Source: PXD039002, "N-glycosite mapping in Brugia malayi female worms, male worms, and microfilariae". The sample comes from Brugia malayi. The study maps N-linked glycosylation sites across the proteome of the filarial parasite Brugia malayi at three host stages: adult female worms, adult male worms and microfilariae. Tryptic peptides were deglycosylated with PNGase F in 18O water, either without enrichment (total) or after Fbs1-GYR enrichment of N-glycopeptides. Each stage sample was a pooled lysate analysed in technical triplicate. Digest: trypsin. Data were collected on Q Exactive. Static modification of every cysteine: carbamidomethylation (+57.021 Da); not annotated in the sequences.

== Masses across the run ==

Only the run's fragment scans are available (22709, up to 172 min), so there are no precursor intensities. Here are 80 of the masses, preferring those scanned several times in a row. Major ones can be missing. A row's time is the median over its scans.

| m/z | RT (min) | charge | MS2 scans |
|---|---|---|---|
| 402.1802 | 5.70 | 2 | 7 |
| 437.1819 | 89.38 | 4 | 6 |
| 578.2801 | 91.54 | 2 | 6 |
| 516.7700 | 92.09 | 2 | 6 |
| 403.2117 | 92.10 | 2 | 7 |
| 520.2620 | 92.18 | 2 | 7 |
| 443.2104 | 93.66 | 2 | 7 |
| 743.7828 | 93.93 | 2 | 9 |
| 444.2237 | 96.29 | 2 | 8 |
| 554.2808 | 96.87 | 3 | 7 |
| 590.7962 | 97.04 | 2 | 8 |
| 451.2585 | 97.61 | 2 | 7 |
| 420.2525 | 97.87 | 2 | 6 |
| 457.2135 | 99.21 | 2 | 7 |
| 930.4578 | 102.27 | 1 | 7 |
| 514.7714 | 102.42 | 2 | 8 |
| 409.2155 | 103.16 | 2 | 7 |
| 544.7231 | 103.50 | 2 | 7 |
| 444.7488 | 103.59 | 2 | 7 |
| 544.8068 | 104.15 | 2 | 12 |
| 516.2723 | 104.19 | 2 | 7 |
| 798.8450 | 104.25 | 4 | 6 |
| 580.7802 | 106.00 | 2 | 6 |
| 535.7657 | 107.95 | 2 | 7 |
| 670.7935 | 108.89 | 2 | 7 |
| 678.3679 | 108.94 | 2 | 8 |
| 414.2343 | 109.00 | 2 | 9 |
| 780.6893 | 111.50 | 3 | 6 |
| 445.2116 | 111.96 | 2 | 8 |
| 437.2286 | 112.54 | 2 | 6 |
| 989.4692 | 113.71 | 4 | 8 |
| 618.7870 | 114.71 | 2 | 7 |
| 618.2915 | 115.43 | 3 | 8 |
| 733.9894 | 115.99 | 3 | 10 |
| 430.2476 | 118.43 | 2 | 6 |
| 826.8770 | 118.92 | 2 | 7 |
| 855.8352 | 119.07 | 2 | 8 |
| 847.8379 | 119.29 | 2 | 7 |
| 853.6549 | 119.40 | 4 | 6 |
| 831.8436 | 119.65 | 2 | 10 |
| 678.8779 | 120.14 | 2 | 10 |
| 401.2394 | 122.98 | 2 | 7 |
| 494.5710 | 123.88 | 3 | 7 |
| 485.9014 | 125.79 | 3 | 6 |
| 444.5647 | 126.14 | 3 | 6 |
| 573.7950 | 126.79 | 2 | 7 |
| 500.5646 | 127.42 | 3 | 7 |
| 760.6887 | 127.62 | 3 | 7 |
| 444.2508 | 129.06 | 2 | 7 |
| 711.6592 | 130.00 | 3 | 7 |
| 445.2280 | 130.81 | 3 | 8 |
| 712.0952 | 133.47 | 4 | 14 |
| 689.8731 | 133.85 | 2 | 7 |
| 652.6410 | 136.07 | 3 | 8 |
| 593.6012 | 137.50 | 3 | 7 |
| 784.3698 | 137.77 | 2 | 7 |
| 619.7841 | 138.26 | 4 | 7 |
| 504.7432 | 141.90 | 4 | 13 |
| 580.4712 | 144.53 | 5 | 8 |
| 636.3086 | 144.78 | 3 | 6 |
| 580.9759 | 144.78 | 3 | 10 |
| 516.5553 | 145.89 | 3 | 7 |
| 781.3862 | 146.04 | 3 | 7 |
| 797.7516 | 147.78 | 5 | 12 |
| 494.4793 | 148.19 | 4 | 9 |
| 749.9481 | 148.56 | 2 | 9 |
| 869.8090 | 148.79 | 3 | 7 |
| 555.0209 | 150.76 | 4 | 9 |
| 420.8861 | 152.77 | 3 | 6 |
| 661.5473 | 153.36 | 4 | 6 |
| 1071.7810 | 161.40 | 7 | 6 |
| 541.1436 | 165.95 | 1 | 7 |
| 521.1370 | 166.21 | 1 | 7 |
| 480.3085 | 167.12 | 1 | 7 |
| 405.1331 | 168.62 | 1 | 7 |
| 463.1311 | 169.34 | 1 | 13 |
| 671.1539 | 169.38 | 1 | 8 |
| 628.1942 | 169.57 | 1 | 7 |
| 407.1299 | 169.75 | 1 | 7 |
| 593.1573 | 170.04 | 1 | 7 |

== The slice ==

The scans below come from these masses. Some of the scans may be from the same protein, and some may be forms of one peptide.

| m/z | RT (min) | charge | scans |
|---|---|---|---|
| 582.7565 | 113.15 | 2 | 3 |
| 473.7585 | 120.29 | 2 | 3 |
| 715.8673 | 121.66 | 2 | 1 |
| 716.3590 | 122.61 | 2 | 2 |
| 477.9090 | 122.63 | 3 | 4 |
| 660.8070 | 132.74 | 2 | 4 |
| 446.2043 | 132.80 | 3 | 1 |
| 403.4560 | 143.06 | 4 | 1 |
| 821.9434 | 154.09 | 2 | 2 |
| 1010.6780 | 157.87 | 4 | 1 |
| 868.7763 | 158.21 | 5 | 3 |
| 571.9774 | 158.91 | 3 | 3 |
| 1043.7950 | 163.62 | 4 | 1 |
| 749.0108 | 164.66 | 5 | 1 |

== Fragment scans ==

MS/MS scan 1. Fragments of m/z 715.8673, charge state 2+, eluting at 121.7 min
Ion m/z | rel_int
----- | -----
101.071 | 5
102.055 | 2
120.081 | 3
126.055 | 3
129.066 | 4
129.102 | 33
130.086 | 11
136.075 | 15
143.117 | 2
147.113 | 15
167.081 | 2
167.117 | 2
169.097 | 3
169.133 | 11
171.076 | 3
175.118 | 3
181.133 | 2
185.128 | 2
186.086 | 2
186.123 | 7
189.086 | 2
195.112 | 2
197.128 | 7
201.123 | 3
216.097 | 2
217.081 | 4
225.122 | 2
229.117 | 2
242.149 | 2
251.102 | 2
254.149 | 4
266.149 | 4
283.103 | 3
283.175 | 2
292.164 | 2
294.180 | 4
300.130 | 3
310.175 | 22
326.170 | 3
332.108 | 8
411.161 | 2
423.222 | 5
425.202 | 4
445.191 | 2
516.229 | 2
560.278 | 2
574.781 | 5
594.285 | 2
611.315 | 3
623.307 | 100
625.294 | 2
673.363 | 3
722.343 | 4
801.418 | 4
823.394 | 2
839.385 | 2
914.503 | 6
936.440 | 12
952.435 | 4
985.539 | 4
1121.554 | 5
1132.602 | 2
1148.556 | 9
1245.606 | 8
Peaks accounted for: y1 (147.11), y2 (310.18), y3 (425.20), y7 (823.39), y8 (952.44), y10 (1148.56), y10^2 (574.78), y11 (1245.61), y11^2 (623.31), b2 (186.12), b3 (283.18), b11 (1121.55), y1-H2O (129.10), y1-NH3 (130.09), y2-H2O (292.16), b2-NH3 (169.10), b3-NH3 (266.15), int(PP-CO) (167.12), int(PV-CO) (169.13), int(GQ) (186.09), int(PP) (195.11), int(PV) (197.13), int(VE-CO) (201.12), int(VE) (229.12), int(PPV) (294.18), int(NGQ) (300.13), int(PVE) (326.17), int(PPVE) (423.22), int(PPVENG) (594.29), int(PVENGQ) (625.29), immonium Q (101.07), immonium E (102.06), immonium Y (136.08)
Peptide call: GKPPVENGQVDYK
Confidence: 99%

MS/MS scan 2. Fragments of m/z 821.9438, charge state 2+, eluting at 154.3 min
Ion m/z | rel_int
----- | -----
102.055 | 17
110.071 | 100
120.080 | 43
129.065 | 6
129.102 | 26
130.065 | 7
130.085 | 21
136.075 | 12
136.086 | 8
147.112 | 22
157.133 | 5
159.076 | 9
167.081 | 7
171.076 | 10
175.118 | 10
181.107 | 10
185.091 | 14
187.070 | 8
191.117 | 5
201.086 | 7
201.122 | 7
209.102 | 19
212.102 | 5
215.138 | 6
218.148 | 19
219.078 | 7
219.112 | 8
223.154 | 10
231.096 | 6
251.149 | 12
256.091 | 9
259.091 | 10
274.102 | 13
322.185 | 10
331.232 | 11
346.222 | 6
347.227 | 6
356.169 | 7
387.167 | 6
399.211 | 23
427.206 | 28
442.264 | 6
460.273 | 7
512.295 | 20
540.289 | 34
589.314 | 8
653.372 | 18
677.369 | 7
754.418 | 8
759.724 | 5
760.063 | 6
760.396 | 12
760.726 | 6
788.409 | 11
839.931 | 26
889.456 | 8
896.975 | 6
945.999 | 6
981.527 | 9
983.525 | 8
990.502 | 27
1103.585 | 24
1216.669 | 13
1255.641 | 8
Peaks accounted for: y1 (147.11), y2 (218.15), y3 (331.23), y4 (460.27), y5 (589.31), y8 (788.41), y9 (889.46), y10 (990.50), y11 (1103.59), y12 (1216.67), y13^2 (677.37), b2 (219.11), b4 (427.21), b5 (540.29), b6 (653.37), b7 (754.42), b10 (983.53), y1-H2O (129.10), y1-NH3 (130.09), y2-NH3 (201.12), y4-H2O (442.26), a2 (191.12), a4 (399.21), a5 (512.30), int(GA) (129.07), int(TG) (159.08), int(AH-CO) (181.11), int(AE) (201.09), int(AH) (209.10), int(IT) (215.14), int(HL-CO) (223.15), int(EE-CO) (231.10), int(HL) (251.15), int(EE) (259.09), int(AHL) (322.19), int(FAH) (356.17), immonium E (102.06), immonium H (110.07), immonium F (120.08)
Peptide call: AFAHLITTGAAEELAK
Confidence: 99%

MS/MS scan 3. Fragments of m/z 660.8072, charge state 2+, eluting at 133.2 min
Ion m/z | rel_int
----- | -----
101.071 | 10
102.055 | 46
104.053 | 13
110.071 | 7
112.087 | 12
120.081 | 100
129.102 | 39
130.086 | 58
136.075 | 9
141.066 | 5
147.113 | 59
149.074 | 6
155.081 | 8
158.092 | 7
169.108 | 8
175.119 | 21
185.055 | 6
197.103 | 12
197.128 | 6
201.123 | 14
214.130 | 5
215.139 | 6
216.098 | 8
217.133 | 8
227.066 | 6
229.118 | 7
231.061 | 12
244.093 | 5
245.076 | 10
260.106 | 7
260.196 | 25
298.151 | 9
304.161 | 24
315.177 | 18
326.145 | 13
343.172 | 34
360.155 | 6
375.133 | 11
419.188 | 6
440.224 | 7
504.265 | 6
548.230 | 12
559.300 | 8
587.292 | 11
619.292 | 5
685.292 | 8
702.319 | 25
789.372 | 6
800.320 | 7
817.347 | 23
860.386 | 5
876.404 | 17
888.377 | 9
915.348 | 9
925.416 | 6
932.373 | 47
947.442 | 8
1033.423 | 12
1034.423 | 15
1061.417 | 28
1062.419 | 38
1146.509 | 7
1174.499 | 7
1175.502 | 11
Peaks accounted for: y1 (147.11), y2 (260.20), y4 (504.27), y5 (619.29), b2 (214.13), b3 (343.17), b4 (440.22), b5 (587.29), b6 (702.32), b7 (817.35), b8 (932.37), b9 (1061.42), b10 (1174.50), y1-H2O (129.10), y1-NH3 (130.09), b2-NH3 (197.10), b3-NH3 (326.15), b6-NH3 (685.29), b7-NH3 (800.32), b8-NH3 (915.35), a3 (315.18), a5 (559.30), a9 (1033.42), a10 (1146.51), int(DE-H2O) (227.07), int(DD) (231.06), int(DE) (245.08), int(PFD) (360.16), immonium E (102.06), immonium R-NH3 (112.09), immonium F (120.08), a9 isotope (1034.42)
Peptide call: RGEPFDDDEIK
Confidence: 99%

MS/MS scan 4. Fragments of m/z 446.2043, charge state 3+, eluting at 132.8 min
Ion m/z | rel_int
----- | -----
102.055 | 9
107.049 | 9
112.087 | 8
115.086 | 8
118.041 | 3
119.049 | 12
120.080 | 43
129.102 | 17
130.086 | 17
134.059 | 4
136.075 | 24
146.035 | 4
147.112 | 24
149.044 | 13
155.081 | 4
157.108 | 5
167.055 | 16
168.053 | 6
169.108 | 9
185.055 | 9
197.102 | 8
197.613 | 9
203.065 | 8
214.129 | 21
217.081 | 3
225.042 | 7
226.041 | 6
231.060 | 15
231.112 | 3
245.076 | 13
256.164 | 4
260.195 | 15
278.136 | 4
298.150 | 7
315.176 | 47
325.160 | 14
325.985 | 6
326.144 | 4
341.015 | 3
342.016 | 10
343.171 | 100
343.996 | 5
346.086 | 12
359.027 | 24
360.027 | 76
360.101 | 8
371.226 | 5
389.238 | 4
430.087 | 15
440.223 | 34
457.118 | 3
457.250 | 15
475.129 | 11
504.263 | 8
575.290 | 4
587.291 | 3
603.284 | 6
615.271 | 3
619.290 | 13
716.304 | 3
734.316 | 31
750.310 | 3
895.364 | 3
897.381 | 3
Peaks accounted for: none
Peptide call: no confident match

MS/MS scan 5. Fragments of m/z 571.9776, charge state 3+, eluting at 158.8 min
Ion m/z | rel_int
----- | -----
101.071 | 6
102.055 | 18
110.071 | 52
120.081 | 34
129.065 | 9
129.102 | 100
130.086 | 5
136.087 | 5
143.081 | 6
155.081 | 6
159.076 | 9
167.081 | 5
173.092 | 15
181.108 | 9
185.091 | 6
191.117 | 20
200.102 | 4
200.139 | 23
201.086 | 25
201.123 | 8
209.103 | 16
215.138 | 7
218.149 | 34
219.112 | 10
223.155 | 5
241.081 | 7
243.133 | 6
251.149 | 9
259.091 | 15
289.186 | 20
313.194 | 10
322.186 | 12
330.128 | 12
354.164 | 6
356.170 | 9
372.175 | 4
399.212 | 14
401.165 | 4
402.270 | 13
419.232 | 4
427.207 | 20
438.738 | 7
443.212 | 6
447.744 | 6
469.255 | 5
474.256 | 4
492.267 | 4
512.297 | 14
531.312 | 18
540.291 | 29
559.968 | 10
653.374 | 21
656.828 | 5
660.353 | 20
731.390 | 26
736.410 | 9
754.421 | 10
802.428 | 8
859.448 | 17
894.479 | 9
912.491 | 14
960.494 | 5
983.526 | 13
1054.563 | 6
Relative to scan 2, this peptide measures about 71.04 Da heavier. Shared peaks include scan 2's b2, b4, b5, b6, b7 and b10. Moved by the same mass: scan 2's y1 to 218.15 (y2 here), y2 to 289.19 (y3 here), y3 to 402.27 (y4 here), y4 to 531.31 (y5 here), y5 to 660.35 (y6 here).
Peaks accounted for: y2 (218.15), y3 (289.19), y4 (402.27), y5 (531.31), y6 (660.35), y7 (731.39), y8 (802.43), y9 (859.45), y10 (960.49), b2 (219.11), b4 (427.21), b5 (540.29), b6 (653.37), b7 (754.42), b9 (912.49), b10 (983.53), b10^2 (492.27), b11 (1054.56), b13^2 (656.83), y2-H2O (200.14), y2-NH3 (201.12), b7-H2O (736.41), b8-H2O^2 (419.23), b9-H2O (894.48), b9-H2O^2 (447.74), a2 (191.12), a4 (399.21), a5 (512.30), int(GA-CO) (101.07), int(GA) (129.07), int(AA) (143.08), int(TG) (159.08), int(AE-CO) (173.09), int(AH-CO) (181.11), int(GAA) (200.10), int(AE) (201.09), int(AH) (209.10), int(IT) (215.14), int(HL-CO) (223.16), int(EE-H2O) (241.08), int(EL) (243.13), int(HL) (251.15), int(EE) (259.09), int(AHL) (322.19), int(AEE) (330.13), int(EEL-H2O) (354.16), int(FAH) (356.17), int(EEL) (372.18), int(AAEE) (401.17), int(AEEL) (443.21), int(FAHL) (469.26), immonium E (102.06), immonium H (110.07), immonium F (120.08)
Peptide call: AFAHLITTGAAEELAKA
Confidence: 99%

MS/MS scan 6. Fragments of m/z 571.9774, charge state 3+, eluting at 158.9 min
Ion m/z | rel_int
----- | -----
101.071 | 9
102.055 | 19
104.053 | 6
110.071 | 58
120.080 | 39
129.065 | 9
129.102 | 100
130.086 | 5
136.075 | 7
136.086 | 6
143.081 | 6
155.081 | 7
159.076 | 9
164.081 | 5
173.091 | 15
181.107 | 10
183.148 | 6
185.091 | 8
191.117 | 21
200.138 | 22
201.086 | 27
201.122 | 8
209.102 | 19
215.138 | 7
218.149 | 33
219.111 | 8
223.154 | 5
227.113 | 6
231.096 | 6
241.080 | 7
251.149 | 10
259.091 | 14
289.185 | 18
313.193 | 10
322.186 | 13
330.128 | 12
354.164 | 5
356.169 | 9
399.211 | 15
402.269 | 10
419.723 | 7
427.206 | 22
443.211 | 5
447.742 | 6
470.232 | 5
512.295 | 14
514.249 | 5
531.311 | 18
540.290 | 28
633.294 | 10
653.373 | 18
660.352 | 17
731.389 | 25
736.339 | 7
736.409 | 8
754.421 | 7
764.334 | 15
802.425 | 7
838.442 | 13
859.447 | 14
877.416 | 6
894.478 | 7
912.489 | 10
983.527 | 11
The same precursor as scan 5 and at about the same time. The peaks in common include scan 5's y2, y3, y4, y5, y6, y7, y8 and y9.
Peaks accounted for: y2 (218.15), y3 (289.19), y4 (402.27), y5 (531.31), y6 (660.35), y7 (731.39), y8 (802.43), y9 (859.45), b2 (219.11), b4 (427.21), b5 (540.29), b6 (653.37), b7 (754.42), b9 (912.49), b10 (983.53), y2-H2O (200.14), y2-NH3 (201.12), b7-H2O (736.41), b9-H2O (894.48), b9-H2O^2 (447.74), a2 (191.12), a4 (399.21), a5 (512.30), int(GA-CO) (101.07), int(GA) (129.07), int(AA) (143.08), int(TG) (159.08), int(AE-CO) (173.09), int(AH-CO) (181.11), int(AE) (201.09), int(AH) (209.10), int(IT) (215.14), int(HL-CO) (223.15), int(EE-CO) (231.10), int(EE-H2O) (241.08), int(HL) (251.15), int(EE) (259.09), int(AHL) (322.19), int(AEE) (330.13), int(FAH) (356.17), int(AEEL) (443.21), immonium E (102.06), immonium H (110.07), immonium F (120.08)
Peptide call: AFAHLITTGAAEELAKA
Confidence: 99%

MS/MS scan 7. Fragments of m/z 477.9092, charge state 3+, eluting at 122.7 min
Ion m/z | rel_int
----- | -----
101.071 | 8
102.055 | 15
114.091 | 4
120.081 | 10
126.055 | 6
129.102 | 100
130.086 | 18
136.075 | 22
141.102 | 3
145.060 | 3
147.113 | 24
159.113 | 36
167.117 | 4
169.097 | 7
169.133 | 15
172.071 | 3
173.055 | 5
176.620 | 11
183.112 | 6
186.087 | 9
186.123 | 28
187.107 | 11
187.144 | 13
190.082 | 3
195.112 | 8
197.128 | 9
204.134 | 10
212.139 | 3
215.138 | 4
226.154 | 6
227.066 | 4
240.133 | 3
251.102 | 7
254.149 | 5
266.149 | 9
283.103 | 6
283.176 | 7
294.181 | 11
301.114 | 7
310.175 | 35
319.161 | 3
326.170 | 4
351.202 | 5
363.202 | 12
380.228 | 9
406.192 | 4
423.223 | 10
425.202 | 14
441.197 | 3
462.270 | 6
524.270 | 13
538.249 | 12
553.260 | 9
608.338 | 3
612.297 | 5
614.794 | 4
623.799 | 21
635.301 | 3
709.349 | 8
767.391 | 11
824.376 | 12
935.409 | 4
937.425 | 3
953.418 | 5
Relative to scan 1, this peptide measures about 0.99 Da heavier. Recurring here: that scan's b2, b3, y1, y2 and y3. Shifted by that mass, divided by the ion's charge: that scan's y7 to 824.38, y8 to 953.42, y11^2 to 623.80.
Peaks accounted for: y1 (147.11), y2 (310.18), y3 (425.20), y4 (524.27), y6 (709.35), y7 (824.38), y8 (953.42), y11^2 (623.80), b2 (186.12), b3 (283.18), b4 (380.23), b6 (608.34), y1-H2O (129.10), y1-NH3 (130.09), y5-NH3 (635.30), y8-H2O (935.41), y11-H2O^2 (614.79), b2-NH3 (169.10), b3-NH3 (266.15), b4-NH3 (363.20), b5-NH3 (462.27), b11-NH3^2 (553.26), int(N(deam)G-CO) (145.06), int(PP-CO) (167.12), int(PV-CO) (169.13), int(N(deam)G) (173.06), int(GQ) (186.09), int(PP) (195.11), int(PV) (197.13), int(KP) (226.15), int(PPV) (294.18), int(N(deam)GQ) (301.11), int(PVE) (326.17), int(PPVE) (423.22), int(PVEN(deam)) (441.20), int(PPVEN(deam)) (538.25), immonium Q (101.07), immonium E (102.06), immonium Y (136.08)
Peptide call: GKPPVEN(deam)GQVDYK
Confidence: 99%

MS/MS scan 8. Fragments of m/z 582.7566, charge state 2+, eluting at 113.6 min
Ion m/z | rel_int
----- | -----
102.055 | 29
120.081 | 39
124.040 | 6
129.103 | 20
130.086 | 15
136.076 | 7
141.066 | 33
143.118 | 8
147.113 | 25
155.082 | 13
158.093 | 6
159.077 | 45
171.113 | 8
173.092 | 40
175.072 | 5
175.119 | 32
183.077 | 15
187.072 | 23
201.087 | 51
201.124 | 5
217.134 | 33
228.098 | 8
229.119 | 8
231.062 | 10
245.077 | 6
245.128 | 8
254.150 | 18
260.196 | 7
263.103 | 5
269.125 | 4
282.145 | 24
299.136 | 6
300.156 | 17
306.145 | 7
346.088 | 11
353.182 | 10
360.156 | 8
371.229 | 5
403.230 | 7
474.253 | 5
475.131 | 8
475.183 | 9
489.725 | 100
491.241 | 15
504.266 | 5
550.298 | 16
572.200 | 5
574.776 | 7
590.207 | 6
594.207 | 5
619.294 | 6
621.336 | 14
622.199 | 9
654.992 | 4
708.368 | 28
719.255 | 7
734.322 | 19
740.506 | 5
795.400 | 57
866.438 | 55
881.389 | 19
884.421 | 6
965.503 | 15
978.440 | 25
Compared with scan 3, this peptide measures about 156.10 Da lighter. Recurring here: that scan's y1, y2, y4 and y5. Shifted by that mass: that scan's b3 to 187.07 (b2 here).
Peaks accounted for: y1 (147.11), y2 (260.20), y4 (504.27), y5 (619.29), y6 (734.32), y7 (881.39), y8 (978.44), y8^2 (489.73), b2 (187.07), y1-H2O (129.10), y1-NH3 (130.09), y3-H2O (371.23), a2 (159.08), int(DDD) (346.09), int(PFD) (360.16), int(DDDE) (475.13), int(PFDD) (475.18), int(PFDDD) (590.21), int(PFDDDE) (719.26), immonium E (102.06), immonium F (120.08)
Peptide call: GEPFDDDEIK
Confidence: 99%
Probable second peptide in the scan: EAVASSAFVER [z=2] - y1 (175.12), b2 (201.09), b3 (300.16), y3 (403.23), y4 (550.30), y5 (621.34), y6 (708.37), y7 (795.40), y8 (866.44), y9 (965.50)

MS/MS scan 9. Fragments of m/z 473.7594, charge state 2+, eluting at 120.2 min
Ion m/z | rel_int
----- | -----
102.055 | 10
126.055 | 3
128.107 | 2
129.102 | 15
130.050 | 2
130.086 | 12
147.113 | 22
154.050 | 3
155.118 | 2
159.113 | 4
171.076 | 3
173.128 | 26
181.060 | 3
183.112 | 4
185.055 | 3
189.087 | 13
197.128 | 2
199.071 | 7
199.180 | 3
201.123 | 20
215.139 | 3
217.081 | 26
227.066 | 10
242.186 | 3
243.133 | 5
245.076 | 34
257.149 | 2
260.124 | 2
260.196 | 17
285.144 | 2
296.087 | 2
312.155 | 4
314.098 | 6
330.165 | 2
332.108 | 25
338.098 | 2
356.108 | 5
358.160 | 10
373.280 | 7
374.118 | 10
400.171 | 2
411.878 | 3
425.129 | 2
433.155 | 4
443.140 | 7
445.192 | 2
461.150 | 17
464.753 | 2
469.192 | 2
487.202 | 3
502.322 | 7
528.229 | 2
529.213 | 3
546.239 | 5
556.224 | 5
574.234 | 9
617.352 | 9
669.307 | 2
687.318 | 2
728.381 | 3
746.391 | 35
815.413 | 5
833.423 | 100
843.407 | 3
Peaks accounted for: y1 (147.11), y2 (260.20), y3 (373.28), y4 (502.32), y5 (617.35), y6 (746.39), y7 (833.42), b2 (201.12), b3 (330.17), b4 (445.19), b5 (574.23), b6 (687.32), y1-H2O (129.10), y1-NH3 (130.09), y2-H2O (242.19), y6-H2O (728.38), y7-H2O (815.41), b2-H2O (183.11), b3-H2O (312.16), b5-H2O (556.22), b6-H2O (669.31), a2 (173.13), a5 (546.24), precursor-H2O^2 (464.75), int(SE-CO) (189.09), int(SE-H2O) (199.07), int(EL-CO) (215.14), int(SE) (217.08), int(ED-H2O) (227.07), int(EL) (243.13), int(ED) (245.08), int(SED-H2O) (314.10), int(SED) (332.11), int(EDE-H2O) (356.11), int(DEL) (358.16), int(EDE) (374.12), int(SEDE) (461.15), int(EDEL) (487.20), immonium E (102.06)
Peptide call: ISEDELLK
Confidence: 99%

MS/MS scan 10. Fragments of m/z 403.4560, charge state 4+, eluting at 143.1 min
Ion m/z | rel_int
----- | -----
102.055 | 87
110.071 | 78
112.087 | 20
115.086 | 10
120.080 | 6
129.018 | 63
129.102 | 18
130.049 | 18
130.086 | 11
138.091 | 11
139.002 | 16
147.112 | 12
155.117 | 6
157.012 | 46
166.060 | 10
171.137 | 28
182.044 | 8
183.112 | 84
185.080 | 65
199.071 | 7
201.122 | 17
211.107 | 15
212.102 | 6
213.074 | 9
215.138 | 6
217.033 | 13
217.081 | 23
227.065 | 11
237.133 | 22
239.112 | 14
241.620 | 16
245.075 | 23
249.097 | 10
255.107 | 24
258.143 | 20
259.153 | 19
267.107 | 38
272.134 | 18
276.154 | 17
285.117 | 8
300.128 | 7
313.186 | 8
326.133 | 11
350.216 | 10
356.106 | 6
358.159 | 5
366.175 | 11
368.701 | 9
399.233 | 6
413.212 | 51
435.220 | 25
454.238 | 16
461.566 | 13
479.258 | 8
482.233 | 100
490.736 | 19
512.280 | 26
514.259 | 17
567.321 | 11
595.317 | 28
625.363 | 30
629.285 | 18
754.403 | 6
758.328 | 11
Peaks accounted for: none
Peptide call: unidentified

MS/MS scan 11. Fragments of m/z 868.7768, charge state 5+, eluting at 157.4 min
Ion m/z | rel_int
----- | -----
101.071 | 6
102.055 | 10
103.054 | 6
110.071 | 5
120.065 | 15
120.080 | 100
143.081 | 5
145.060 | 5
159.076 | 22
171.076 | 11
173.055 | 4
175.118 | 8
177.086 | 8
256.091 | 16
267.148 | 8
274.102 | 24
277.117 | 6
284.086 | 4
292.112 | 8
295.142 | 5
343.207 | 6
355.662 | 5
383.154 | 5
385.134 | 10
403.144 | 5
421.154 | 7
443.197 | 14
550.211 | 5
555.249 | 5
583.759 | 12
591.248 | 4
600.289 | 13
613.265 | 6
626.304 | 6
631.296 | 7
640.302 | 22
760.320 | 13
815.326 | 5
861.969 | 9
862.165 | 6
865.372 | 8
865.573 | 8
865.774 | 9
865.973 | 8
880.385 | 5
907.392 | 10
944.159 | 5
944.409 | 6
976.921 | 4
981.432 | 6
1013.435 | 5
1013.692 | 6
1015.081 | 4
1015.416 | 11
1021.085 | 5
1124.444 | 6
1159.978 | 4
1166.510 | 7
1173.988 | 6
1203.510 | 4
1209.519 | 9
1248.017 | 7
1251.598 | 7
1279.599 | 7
Peaks accounted for: none
Peptide call: no confident match

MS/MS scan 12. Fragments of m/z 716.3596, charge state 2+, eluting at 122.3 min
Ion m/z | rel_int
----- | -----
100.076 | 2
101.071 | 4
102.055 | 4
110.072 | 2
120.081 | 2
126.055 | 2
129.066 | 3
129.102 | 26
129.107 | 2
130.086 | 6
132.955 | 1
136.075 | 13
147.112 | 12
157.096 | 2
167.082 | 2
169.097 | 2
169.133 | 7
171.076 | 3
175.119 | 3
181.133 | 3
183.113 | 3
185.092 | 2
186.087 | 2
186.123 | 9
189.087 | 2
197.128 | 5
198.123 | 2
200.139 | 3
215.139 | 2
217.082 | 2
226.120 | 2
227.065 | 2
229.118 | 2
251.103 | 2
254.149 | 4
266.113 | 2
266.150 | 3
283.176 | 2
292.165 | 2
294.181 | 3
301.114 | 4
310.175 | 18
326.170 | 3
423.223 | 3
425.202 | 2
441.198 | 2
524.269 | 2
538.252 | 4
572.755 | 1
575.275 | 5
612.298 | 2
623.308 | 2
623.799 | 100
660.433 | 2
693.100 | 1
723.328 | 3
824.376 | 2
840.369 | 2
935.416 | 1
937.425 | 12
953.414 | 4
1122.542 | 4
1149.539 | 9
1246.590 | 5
The same neutral mass as scan 7, in a different charge state and at about the same time. Recurring here: that scan's b3, y1, y2, y3, y4, y7, y8 and y11^2.
Peaks accounted for: y1 (147.11), y2 (310.18), y3 (425.20), y4 (524.27), y7 (824.38), y8 (953.41), y10 (1149.54), y10^2 (575.28), y11 (1246.59), y11^2 (623.80), b2 (186.12), b3 (283.18), b11 (1122.54), y1-H2O (129.10), y1-NH3 (130.09), y2-H2O (292.17), y8-H2O (935.42), b2-NH3 (169.10), b3-NH3 (266.15), int(PV-CO) (169.13), int(GQ) (186.09), int(PV) (197.13), int(VE) (229.12), int(PPV) (294.18), int(N(deam)GQ) (301.11), int(PVE) (326.17), int(PPVE) (423.22), int(PVEN(deam)) (441.20), int(PPVEN(deam)) (538.25), immonium Q (101.07), immonium E (102.06), immonium Y (136.08)
Peptide call: GKPPVEN(deam)GQVDYK
Confidence: 90%

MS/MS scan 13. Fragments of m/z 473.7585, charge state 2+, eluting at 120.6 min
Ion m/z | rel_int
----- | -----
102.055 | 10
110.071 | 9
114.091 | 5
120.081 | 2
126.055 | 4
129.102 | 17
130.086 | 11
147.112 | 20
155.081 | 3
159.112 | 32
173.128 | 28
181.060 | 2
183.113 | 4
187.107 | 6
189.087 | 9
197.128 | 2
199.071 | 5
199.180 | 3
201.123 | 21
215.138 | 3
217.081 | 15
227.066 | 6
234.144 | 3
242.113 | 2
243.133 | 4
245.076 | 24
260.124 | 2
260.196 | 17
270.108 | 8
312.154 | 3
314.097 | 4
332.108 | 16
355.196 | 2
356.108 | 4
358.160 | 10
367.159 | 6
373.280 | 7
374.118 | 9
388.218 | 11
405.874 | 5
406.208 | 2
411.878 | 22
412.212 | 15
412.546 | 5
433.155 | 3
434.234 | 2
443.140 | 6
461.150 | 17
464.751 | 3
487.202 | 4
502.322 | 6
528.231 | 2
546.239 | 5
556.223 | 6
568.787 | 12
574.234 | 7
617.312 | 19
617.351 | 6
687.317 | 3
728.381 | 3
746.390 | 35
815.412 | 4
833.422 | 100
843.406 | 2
The same precursor as scan 9 and at about the same time. The peaks in common include that scan's b6, y1, y2, y3, y4, y5, y6 and y7.
Peaks accounted for: y1 (147.11), y2 (260.20), y3 (373.28), y4 (502.32), y5 (617.35), y6 (746.39), y7 (833.42), b2 (201.12), b5 (574.23), b6 (687.32), y1-H2O (129.10), y1-NH3 (130.09), y6-H2O (728.38), y7-H2O (815.41), b2-H2O (183.11), b3-H2O (312.15), b5-H2O (556.22), a2 (173.13), a5 (546.24), precursor-H2O^2 (464.75), int(SE-CO) (189.09), int(SE-H2O) (199.07), int(EL-CO) (215.14), int(SE) (217.08), int(ED-H2O) (227.07), int(EL) (243.13), int(ED) (245.08), int(SED-H2O) (314.10), int(SED) (332.11), int(EDE-H2O) (356.11), int(DEL) (358.16), int(EDE) (374.12), int(SEDE) (461.15), int(EDEL) (487.20), immonium E (102.06)
Peptide call: ISEDELLK
Confidence: 99%

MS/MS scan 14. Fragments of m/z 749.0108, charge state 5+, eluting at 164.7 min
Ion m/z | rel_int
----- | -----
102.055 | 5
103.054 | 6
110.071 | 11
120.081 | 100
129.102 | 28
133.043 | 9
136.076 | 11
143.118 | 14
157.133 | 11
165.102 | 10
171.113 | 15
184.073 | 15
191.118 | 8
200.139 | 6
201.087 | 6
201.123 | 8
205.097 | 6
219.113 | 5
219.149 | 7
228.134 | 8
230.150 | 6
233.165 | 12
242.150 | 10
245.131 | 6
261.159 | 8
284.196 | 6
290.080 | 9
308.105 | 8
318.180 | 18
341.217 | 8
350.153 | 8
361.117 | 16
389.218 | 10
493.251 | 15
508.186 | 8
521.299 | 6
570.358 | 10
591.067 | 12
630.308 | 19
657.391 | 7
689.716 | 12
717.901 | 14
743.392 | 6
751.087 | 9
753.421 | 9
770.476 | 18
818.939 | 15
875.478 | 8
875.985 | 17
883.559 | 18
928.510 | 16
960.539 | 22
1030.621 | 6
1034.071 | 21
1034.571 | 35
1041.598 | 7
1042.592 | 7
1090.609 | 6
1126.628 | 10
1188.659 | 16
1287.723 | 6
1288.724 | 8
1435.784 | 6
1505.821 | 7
Peaks accounted for: none
Peptide call: unassigned

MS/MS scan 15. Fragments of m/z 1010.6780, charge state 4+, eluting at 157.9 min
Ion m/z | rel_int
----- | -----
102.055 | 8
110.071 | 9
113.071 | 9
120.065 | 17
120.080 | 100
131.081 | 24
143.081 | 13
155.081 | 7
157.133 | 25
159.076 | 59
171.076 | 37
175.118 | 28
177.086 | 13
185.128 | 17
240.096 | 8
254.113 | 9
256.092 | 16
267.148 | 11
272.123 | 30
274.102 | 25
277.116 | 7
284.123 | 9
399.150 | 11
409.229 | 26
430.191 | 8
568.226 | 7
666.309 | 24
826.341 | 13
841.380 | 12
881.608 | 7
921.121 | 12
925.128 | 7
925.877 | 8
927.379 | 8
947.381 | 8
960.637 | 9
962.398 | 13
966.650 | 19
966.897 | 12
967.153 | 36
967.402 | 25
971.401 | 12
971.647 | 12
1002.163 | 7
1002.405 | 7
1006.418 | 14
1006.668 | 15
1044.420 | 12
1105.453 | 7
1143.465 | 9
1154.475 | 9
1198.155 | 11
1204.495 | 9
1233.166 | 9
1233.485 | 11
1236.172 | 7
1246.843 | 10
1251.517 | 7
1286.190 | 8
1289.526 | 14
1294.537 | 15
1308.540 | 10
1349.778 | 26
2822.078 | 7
Peaks accounted for: none
Peptide call: unknown

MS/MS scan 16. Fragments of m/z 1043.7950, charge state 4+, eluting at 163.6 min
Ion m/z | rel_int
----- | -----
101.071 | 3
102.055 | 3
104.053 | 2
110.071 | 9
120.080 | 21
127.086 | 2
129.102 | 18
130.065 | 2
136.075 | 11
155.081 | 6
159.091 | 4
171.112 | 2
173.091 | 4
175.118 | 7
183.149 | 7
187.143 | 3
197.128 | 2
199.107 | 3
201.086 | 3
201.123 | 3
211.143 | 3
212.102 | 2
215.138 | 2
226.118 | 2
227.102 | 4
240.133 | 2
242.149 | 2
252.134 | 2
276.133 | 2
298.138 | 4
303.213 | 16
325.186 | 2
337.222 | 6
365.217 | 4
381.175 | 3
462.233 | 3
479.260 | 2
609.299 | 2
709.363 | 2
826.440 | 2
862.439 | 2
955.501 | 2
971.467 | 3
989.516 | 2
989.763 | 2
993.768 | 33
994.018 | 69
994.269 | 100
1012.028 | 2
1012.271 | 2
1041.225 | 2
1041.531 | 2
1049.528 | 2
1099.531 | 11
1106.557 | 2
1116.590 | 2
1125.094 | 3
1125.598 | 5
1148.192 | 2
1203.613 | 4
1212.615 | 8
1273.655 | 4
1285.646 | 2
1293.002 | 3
Peaks accounted for: y1 (175.12), y2 (303.21), y7 (971.47), y9 (1099.53), y10 (1212.62), y15^2 (862.44), y36^4 (993.77), b2 (201.09), b3 (298.14), b24^2 (1273.66), a1 (102.06), a2 (173.09), immonium Q (101.07), immonium M (104.05), immonium F (120.08), y36^4 isotope (994.02), y36^4 2nd isotope (994.27)
Peptide call: EAPGPINFTVFLTLFGEKLTGTDPEATIIGAFQMFDKR
Confidence: 90%

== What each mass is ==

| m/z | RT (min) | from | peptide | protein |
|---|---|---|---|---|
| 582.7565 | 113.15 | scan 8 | GEPFDDDEIK | Bm2632, isoform a (A0A0J9Y321) |
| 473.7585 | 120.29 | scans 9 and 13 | ISEDELLK | Bm2632, isoform a (A0A0J9Y321) |
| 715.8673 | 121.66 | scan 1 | GKPPVENGQVDYK | Bm2632, isoform a (A0A0J9Y321) |
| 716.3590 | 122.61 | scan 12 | GKPPVEN(deam)GQVDYK | Bm2632, isoform a (A0A0J9Y321) |
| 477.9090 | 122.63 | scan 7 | GKPPVEN(deam)GQVDYK | Bm2632, isoform a (A0A0J9Y321) |
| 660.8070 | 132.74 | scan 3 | RGEPFDDDEIK | Bm2632, isoform a (A0A0J9Y321) |
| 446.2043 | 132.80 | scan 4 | unknown | - |
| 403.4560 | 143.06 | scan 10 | unknown | - |
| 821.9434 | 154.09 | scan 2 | AFAHLITTGAAEELAK | Bm2632, isoform a (A0A0J9Y321) |
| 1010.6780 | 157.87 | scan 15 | unknown | - |
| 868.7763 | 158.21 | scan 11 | unknown | - |
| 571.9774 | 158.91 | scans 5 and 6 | AFAHLITTGAAEELAKA | Bm2632, isoform a (A0A0J9Y321) |
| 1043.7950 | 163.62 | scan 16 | EAPGPINFTVFLTLFGEKLTGTDPEATIIGAFQMFDKR | Bm2632, isoform a (A0A0J9Y321) |
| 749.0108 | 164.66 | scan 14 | unknown | - |

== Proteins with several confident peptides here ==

- Scans 1, 2, 3, 5, 6, 7, 8, 9, 12, 13 and 16: 7 peptides of Bm2632, isoform a (Bm1_40180, A0A0J9Y321). These scans cover residues 71-108, 113-120, 126-136 and 141-170 of its 170 residues.